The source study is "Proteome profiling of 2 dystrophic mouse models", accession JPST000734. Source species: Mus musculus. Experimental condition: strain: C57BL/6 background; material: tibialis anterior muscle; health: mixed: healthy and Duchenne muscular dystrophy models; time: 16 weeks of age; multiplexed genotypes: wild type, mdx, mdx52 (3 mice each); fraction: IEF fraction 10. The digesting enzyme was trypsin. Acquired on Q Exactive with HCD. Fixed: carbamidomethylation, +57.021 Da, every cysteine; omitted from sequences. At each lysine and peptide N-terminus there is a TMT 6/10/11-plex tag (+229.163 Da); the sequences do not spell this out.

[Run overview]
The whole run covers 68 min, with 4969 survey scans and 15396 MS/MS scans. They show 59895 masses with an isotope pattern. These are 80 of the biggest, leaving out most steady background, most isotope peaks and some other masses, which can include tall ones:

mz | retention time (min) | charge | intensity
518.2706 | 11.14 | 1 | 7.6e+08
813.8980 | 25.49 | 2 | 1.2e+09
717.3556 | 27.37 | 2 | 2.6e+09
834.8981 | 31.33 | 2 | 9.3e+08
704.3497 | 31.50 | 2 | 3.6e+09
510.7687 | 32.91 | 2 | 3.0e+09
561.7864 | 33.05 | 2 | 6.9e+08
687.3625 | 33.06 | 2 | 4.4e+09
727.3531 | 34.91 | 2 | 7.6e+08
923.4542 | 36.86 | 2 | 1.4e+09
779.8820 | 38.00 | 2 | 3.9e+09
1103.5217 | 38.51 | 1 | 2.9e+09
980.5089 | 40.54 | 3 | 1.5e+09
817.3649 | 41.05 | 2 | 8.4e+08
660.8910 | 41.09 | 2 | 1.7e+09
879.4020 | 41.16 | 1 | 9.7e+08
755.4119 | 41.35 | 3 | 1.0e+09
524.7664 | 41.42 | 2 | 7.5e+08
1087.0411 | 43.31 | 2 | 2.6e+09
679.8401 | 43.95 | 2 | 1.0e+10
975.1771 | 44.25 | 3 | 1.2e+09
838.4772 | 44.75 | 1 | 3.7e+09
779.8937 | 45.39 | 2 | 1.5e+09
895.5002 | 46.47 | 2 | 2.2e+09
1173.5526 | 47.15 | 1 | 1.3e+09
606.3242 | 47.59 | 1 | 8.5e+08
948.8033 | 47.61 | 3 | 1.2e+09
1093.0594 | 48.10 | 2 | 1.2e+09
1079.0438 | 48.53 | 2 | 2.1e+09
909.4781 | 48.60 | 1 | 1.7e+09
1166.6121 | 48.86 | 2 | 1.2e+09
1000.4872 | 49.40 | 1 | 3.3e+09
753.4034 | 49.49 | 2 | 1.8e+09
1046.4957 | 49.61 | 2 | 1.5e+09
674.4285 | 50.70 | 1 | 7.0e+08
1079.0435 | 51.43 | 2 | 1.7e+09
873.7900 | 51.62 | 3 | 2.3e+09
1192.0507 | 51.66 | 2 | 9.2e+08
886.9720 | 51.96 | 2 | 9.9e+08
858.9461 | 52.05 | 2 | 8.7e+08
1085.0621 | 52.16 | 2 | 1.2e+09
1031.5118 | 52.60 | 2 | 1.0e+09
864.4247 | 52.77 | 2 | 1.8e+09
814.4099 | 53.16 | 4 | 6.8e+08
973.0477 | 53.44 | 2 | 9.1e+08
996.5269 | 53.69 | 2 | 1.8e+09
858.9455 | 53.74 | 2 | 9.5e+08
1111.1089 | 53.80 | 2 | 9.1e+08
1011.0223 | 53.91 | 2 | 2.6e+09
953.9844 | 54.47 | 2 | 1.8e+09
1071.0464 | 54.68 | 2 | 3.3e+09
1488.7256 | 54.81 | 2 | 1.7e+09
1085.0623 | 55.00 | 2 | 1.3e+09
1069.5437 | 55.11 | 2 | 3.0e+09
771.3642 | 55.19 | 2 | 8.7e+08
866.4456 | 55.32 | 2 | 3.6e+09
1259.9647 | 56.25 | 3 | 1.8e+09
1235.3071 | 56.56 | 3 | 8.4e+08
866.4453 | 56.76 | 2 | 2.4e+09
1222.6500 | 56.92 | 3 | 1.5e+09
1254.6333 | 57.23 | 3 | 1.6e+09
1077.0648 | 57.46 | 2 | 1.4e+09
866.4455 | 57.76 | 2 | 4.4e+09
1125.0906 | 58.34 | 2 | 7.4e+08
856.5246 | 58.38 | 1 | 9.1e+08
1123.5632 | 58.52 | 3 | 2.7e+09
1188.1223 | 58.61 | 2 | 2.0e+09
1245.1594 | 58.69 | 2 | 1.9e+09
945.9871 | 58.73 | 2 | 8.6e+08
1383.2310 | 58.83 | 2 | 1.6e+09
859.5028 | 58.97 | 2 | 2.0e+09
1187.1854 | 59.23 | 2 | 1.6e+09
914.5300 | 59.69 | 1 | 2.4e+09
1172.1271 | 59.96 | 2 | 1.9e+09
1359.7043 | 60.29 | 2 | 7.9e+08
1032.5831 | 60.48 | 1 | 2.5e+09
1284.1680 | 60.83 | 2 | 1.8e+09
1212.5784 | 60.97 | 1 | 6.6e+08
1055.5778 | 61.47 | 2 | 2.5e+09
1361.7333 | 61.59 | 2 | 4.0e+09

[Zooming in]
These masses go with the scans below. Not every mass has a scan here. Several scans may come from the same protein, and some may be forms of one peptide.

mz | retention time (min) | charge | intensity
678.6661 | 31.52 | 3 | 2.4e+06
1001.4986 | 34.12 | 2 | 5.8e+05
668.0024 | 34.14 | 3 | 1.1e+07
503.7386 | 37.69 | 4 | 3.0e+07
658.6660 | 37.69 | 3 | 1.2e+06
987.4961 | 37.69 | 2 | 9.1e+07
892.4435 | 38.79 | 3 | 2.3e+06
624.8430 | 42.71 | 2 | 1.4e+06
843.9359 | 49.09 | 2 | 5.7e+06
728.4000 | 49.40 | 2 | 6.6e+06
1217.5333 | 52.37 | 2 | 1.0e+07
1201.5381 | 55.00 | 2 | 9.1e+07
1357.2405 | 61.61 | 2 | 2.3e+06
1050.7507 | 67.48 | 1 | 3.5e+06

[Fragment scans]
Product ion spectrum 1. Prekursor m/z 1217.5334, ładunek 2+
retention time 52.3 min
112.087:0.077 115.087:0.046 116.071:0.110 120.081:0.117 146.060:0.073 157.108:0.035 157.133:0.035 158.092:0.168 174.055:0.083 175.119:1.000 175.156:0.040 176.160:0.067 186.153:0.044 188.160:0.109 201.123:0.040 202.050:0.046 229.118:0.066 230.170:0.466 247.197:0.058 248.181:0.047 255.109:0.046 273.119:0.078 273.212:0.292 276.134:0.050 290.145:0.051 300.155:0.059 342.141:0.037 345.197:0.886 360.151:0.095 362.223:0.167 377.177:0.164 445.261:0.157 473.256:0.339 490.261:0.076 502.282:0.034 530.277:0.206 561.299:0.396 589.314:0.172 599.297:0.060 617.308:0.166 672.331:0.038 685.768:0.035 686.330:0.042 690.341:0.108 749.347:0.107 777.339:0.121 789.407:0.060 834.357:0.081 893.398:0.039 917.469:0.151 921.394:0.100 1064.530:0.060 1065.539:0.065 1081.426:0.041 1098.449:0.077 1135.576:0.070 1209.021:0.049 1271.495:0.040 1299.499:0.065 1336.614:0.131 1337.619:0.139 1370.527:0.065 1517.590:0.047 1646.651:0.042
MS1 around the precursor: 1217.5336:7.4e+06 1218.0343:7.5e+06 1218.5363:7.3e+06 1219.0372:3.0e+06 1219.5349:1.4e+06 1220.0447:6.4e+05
Annotation:
175.12,y1
290.15,y2
377.18,y3
490.26,y4
561.30,y5
690.34,y6
789.41,y7
917.47,y9
1064.53,y10
1135.58,y11
345.20,b1
473.26,b2
530.28,b3
617.31,b4
777.34,b5
834.36,b6
921.39,b7
1081.43,b8
1299.50,b9
1370.53,b10
1517.59,b11
157.11,y1-H2O
158.09,y1-NH3
273.12,y2-NH3
360.15,y3-NH3
672.33,y6-H2O
1336.61,y12-NH3
599.30,b4-H2O
445.26,a2
502.28,a3
589.31,a4
749.35,a5
893.40,a7
1271.50,a9
1209.02,parent-NH3^2
201.12,internal IS
229.12,internal VE
276.13,internal AFG
300.16,internal AVE
112.09,imm(R-NH3)
120.08,imm(F)
230.17,tag ion
1065.54,y10 M+1
1337.62,y12-NH3 M+1
Putative peptide: DQGSCGSCW[Dioxidation]AFGAVEAISDR (prob. 90%)

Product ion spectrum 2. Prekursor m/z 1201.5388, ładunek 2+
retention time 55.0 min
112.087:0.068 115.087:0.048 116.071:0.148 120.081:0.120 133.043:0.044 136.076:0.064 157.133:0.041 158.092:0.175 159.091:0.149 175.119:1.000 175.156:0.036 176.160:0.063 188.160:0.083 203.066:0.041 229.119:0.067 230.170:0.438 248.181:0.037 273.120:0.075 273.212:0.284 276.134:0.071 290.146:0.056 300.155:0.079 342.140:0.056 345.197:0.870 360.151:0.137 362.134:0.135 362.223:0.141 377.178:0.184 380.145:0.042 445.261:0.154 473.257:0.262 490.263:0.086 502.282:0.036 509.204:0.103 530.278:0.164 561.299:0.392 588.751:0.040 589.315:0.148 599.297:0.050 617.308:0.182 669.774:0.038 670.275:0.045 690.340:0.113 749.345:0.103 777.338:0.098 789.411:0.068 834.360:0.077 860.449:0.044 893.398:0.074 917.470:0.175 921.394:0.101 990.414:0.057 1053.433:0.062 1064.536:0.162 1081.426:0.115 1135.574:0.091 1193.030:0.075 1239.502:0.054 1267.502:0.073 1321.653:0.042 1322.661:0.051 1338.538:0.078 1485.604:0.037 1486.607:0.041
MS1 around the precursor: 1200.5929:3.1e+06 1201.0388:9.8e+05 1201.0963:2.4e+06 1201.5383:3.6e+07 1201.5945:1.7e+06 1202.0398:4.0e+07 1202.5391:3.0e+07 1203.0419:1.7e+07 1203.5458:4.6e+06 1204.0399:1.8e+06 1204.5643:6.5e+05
Compared with scan 1, this peptide measures about 31.99 Da lighter. Recurring here: that scan's y3, y4, y5, y6, y7, y9, y10 and y11. Shifted by that mass: that scan's b9 to 1267.50, b10 to 1338.54, b11 to 1485.60.
Annotation:
175.12,y1
290.15,y2
377.18,y3
490.26,y4
561.30,y5
690.34,y6
789.41,y7
860.45,y8
917.47,y9
1064.54,y10
1135.57,y11
1321.65,y12
345.20,b1
473.26,b2
530.28,b3
617.31,b4
777.34,b5
834.36,b6
921.39,b7
1081.43,b8
1267.50,b9
1338.54,b10
1485.60,b11
158.09,y1-NH3
273.12,y2-NH3
360.15,y3-NH3
599.30,b4-H2O
445.26,a2
502.28,a3
589.32,a4
749.35,a5
893.40,a7
1053.43,a8
1239.50,a9
1193.03,parent-NH3^2
203.07,internal SD
229.12,internal VE
276.13,internal AFG
300.16,internal AVE
112.09,imm(R-NH3)
120.08,imm(F)
133.04,imm(C(cam))
159.09,imm(W)
230.17,tag ion
1322.66,y12 M+1
1486.61,b11 M+1
Putative peptide: DQGSCGSCWAFGAVEAISDR (prob. 99%)

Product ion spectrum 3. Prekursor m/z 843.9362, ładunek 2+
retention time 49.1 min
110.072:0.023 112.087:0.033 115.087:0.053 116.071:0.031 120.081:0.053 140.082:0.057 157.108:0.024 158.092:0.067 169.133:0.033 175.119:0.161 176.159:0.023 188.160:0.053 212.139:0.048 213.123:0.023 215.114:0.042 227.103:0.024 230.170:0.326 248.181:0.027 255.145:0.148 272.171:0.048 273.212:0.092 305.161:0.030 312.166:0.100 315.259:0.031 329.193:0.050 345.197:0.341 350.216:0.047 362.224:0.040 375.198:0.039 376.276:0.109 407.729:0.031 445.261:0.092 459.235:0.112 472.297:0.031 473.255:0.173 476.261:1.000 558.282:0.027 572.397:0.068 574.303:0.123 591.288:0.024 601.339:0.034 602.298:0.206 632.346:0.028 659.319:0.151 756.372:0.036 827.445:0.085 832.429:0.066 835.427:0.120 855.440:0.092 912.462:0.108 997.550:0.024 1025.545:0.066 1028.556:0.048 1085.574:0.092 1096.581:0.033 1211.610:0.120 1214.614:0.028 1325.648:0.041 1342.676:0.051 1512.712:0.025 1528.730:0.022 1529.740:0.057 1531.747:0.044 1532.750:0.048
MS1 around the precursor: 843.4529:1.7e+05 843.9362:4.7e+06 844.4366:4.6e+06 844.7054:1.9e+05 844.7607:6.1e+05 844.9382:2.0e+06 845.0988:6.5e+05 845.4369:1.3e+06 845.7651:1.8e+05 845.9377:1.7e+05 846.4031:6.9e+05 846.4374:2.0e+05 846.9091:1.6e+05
Annotation:
175.12,y1
272.17,y2
329.19,y3
476.26,y4
591.29,y5
832.43,y8
1028.56,y10
1085.57,y11
1214.61,y12
1342.68,y13
345.20,b1
473.26,b2
602.30,b3
659.32,b4
756.37,b5
855.44,b6
912.46,b7
1025.55,b8
1096.58,b9
1211.61,b10
157.11,y1-H2O
158.09,y1-NH3
255.15,y2-NH3
312.17,y3-NH3
459.24,y4-NH3
1325.65,y13-NH3
445.26,a2
574.30,a3
827.45,a6
997.55,a8
835.43,parent-NH3^2
112.09,imm(R-NH3)
120.08,imm(F)
230.17,tag ion
Putative peptide: DQEGPVGLADFGPR (prob. 99%)

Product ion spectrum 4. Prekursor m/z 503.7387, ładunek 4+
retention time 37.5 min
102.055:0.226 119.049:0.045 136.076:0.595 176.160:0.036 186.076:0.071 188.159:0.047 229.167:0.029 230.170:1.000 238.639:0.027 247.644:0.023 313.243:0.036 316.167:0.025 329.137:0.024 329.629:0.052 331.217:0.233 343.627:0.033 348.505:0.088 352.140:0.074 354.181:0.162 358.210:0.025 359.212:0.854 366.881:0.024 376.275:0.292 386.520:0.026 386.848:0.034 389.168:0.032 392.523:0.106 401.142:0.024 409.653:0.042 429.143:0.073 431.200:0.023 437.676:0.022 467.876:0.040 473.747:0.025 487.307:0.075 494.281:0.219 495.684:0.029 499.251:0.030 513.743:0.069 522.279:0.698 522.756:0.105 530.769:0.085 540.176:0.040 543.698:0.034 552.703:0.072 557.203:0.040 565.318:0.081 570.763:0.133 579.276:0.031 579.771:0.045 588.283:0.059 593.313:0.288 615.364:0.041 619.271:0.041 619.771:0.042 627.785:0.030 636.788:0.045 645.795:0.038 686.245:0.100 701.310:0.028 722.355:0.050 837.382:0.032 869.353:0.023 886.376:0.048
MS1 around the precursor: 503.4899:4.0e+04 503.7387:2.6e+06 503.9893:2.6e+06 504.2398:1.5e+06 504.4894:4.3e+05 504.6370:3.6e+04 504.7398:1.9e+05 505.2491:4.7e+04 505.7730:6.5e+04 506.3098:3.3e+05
Annotation: no assignments
Putative peptide: not identified

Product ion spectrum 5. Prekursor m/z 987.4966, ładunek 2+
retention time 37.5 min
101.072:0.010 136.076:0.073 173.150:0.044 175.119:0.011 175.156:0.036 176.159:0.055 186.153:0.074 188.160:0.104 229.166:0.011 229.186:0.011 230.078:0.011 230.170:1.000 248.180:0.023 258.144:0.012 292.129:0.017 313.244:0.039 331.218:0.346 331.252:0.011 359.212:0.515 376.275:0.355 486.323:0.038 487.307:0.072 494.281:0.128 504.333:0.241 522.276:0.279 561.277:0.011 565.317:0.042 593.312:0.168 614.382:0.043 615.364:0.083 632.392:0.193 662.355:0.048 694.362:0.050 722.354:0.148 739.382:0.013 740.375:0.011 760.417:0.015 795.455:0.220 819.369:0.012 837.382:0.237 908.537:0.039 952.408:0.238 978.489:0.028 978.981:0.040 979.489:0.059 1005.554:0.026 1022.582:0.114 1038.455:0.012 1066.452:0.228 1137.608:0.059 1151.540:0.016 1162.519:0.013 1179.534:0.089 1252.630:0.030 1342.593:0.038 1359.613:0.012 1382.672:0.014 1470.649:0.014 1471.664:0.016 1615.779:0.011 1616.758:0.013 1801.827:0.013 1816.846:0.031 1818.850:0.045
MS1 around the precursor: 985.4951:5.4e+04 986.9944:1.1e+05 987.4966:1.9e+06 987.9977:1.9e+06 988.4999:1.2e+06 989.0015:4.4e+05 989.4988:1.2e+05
Annotation:
376.28,y1
504.33,y2
632.39,y3
795.46,y4
908.54,y5
1022.58,y6
1137.61,y7
1252.63,y8
1615.78,y11
359.21,b1
522.28,b2
593.31,b3
722.35,b4
837.38,b5
952.41,b6
1066.45,b7
1179.53,b8
1342.59,b9
1470.65,b10
486.32,y2-H2O
487.31,y2-NH3
614.38,y3-H2O
615.36,y3-NH3
1005.55,y6-NH3
819.37,b5-H2O
331.22,a1
494.28,a2
565.32,a3
694.36,a4
1038.46,a7
1151.54,a8
978.49,parent-H2O^2
978.98,parent-NH3^2
230.08,internal DN
292.13,internal YQ
101.07,imm(Q)
136.08,imm(Y)
230.17,tag ion
979.49,parent-NH3^2 M+1
1471.66,b10 M+1
Putative peptide: EYAEDDNIYQQK (prob. 99%)

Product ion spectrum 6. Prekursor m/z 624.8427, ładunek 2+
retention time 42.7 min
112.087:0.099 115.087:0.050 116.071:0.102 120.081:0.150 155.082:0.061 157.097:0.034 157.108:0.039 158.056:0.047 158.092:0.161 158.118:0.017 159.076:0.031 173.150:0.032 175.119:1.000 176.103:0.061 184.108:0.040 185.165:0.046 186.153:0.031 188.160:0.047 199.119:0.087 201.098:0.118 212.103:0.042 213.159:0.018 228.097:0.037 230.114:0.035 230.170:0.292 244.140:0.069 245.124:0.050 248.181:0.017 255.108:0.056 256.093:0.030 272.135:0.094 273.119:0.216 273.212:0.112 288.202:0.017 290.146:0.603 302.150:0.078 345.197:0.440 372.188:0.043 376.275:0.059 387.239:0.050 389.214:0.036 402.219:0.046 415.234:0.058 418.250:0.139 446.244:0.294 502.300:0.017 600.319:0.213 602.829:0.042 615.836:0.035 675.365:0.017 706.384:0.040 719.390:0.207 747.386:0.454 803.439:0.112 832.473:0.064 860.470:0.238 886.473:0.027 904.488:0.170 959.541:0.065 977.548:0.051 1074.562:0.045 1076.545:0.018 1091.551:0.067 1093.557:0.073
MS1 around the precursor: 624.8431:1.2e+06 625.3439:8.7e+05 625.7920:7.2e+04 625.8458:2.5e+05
Annotation:
175.12,y1
290.15,y2
389.21,y3
502.30,y4
706.38,y6
803.44,y7
904.49,y8
345.20,b1
446.24,b2
600.32,b4
747.39,b5
860.47,b6
959.54,b7
1074.56,b8
157.11,y1-H2O
158.09,y1-NH3
272.14,y2-H2O
273.12,y2-NH3
372.19,y3-NH3
886.47,y8-H2O
418.25,a2
719.39,a5
832.47,a6
615.84,parent-H2O^2
155.08,internal PG
185.17,internal IV-CO
213.16,internal IV
302.15,internal PGF
415.23,internal PGFI
112.09,imm(R-NH3)
120.08,imm(F)
230.17,tag ion
Putative peptide: DTPGFIVN[Deamidated]R (prob. 99%)

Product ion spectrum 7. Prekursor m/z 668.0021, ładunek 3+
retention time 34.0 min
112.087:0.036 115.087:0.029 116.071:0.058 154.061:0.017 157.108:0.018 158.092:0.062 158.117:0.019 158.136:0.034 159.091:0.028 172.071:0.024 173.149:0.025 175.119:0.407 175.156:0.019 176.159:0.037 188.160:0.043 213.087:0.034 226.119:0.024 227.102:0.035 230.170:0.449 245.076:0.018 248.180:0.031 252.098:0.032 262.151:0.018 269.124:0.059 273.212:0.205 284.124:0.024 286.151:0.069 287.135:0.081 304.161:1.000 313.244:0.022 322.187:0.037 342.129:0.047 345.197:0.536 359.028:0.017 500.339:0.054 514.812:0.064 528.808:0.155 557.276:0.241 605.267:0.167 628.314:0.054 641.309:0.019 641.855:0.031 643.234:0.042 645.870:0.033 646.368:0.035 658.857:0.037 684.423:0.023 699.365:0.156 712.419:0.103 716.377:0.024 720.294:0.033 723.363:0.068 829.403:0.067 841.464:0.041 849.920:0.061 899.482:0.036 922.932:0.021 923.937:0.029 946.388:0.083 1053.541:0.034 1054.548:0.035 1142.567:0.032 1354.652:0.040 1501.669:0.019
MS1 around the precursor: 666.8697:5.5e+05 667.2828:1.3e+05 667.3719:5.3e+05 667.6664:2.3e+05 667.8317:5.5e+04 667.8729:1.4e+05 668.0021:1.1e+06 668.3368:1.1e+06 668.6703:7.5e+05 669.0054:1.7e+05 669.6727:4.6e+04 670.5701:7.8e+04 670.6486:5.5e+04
Annotation:
175.12,y1
304.16,y2
605.27,y4
720.29,y5
946.39,y7
723.36,y10^2
829.40,y12^2
345.20,b1
557.28,b3
628.31,b4
528.81,b6^2
641.86,b8^2
699.37,b9^2
849.92,b11^2
157.11,y1-H2O
158.09,y1-NH3
286.15,y2-H2O
287.14,y2-NH3
213.09,internal PD
227.10,internal PE
245.08,internal ED
284.12,internal PDA
342.13,internal PED
500.34,internal AAK
643.23,internal PEDWD
712.42,internal PDAAK
112.09,imm(R-NH3)
159.09,imm(W)
230.17,tag ion
Putative peptide: DPDAAKPEDWDER (prob. 99%)

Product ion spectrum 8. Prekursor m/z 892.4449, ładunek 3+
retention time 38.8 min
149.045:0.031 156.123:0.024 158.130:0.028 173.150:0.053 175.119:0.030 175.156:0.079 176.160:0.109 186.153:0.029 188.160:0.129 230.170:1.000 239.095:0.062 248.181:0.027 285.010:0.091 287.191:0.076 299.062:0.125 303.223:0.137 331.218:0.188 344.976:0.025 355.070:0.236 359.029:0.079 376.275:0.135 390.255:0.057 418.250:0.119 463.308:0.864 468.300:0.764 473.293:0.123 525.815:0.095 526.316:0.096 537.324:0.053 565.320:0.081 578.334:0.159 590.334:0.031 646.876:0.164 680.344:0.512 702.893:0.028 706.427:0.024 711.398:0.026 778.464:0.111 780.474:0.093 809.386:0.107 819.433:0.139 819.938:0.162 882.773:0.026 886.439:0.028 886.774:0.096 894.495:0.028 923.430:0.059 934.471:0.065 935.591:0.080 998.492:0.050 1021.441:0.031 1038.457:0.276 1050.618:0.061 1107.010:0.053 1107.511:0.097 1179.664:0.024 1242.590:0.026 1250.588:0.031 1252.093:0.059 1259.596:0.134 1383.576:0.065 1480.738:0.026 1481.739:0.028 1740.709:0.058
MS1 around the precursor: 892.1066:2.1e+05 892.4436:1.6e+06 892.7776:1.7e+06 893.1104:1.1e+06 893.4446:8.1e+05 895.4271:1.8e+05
Annotation:
376.28,y1
463.31,y2
578.33,y3
935.59,y4
468.30,y4^2
1050.62,y5
525.82,y5^2
1179.66,y6
590.33,y6^2
646.88,y7^2
711.40,y8^2
819.43,y10^2
998.49,y13^2
331.22,b1
418.25,b2
565.32,b3
680.34,b4
809.39,b5
923.43,b6
1038.46,b7
1383.58,b10
1107.01,b15^2
303.22,a1
390.26,a2
537.32,a3
886.44,parent-H2O^3
886.77,parent-NH3^3
473.29,internal DK
230.17,tag ion
526.32,y5^2 M+1
819.94,y10^2 M+1
1107.51,b15^2 M+1
Putative peptide: TSFDENDSEELEDKDSK (prob. 99%)

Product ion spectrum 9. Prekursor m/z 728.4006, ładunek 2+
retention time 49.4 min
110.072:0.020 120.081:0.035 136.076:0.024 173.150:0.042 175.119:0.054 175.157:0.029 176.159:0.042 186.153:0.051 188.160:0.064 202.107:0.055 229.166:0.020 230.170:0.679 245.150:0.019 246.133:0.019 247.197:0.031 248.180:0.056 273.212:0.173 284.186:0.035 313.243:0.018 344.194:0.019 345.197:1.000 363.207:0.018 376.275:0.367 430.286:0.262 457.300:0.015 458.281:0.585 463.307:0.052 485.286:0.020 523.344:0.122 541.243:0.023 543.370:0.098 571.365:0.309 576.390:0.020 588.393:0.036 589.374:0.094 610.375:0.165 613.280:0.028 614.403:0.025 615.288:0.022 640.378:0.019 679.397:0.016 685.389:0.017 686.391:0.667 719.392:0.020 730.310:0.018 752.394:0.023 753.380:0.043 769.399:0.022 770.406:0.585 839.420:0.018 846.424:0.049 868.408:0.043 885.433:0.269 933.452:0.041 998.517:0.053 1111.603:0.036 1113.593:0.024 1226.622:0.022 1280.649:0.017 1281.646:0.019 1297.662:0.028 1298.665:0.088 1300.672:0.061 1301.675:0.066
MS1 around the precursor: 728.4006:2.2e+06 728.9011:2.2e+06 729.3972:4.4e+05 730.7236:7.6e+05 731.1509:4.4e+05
Annotation:
376.28,y1
523.34,y2
610.38,y3
770.41,y4
885.43,y5
998.52,y6
1111.60,y7
345.20,b1
458.28,b2
571.37,b3
686.39,b4
846.42,b5
933.45,b6
752.39,y4-H2O
753.38,y4-NH3
868.41,y5-NH3
430.29,a2
543.37,a3
719.39,parent-H2O^2
120.08,imm(F)
230.17,tag ion
Putative peptide: DLLN[Deamidated]CSFK (prob. 99%)

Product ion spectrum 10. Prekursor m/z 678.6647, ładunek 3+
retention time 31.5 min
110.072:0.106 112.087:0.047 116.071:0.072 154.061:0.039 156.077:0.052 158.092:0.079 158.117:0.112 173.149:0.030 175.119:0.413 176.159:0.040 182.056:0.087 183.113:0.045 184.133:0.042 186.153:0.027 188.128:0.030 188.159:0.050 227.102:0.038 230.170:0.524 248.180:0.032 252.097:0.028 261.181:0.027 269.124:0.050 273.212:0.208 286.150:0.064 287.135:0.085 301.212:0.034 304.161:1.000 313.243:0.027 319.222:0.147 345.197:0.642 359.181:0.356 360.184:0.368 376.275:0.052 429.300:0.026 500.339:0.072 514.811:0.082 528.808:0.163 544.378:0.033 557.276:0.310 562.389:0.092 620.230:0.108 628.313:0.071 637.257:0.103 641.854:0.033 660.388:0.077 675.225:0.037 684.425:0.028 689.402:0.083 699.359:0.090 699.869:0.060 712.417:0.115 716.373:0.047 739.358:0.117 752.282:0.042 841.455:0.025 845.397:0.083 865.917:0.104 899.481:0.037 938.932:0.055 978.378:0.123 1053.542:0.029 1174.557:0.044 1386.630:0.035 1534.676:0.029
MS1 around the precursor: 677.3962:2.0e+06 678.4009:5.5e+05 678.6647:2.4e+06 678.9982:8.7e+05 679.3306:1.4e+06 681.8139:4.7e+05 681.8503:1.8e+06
Against scan 7, the neutral mass is about 31.99 Da heavier. Recurring here: that scan's b1, b3, b4, b6^2, b8^2, y1 and y2. Shifted by that mass, divided by the ion's charge: that scan's b11^2 to 865.92, y4 to 637.26, y5 to 752.28, y7 to 978.38, y10^2 to 739.36.
Annotation:
175.12,y1
304.16,y2
637.26,y4
752.28,y5
978.38,y7
739.36,y10^2
845.40,y12^2
345.20,b1
557.28,b3
628.31,b4
528.81,b6^2
641.85,b8^2
865.92,b11^2
158.09,y1-NH3
286.15,y2-H2O
287.14,y2-NH3
620.23,y4-NH3
227.10,internal PE
429.30,internal AK
500.34,internal AAK
675.23,internal PEDW[Dioxidation]D
712.42,internal PDAAK
112.09,imm(R-NH3)
230.17,tag ion
Putative peptide: DPDAAKPEDW[Dioxidation]DER (prob. 90%)

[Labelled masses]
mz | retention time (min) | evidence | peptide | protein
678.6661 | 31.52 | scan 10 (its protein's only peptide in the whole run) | DPDAAKPEDW[Dioxidation]DER | Calr (rests on one peptide)
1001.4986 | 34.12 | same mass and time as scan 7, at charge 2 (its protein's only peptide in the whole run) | DPDAAKPEDWDER | Calr (rests on one peptide)
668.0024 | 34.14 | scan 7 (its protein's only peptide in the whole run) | DPDAAKPEDWDER | Calr (rests on one peptide)
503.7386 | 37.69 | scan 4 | unlabelled | -
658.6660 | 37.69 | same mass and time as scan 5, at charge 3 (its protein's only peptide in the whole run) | EYAEDDNIYQQK | Otub1 (rests on one peptide)
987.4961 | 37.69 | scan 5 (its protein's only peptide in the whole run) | EYAEDDNIYQQK | Otub1 (rests on one peptide)
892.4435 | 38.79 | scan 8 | TSFDENDSEELEDKDSK | Eif5b
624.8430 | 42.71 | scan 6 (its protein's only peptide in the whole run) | DTPGFIVN[Deamidated]R | Hadh (rests on one peptide)
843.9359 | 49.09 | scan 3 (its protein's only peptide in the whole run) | DQEGPVGLADFGPR | Mlxipl (rests on one peptide)
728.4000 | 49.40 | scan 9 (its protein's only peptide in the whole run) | DLLN[Deamidated]CSFK | Nampt (rests on one peptide)
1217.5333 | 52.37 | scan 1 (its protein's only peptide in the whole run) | DQGSCGSCW[Dioxidation]AFGAVEAISDR | Ctsb (rests on one peptide)
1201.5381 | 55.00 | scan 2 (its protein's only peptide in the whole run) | DQGSCGSCWAFGAVEAISDR | Ctsb (rests on one peptide)
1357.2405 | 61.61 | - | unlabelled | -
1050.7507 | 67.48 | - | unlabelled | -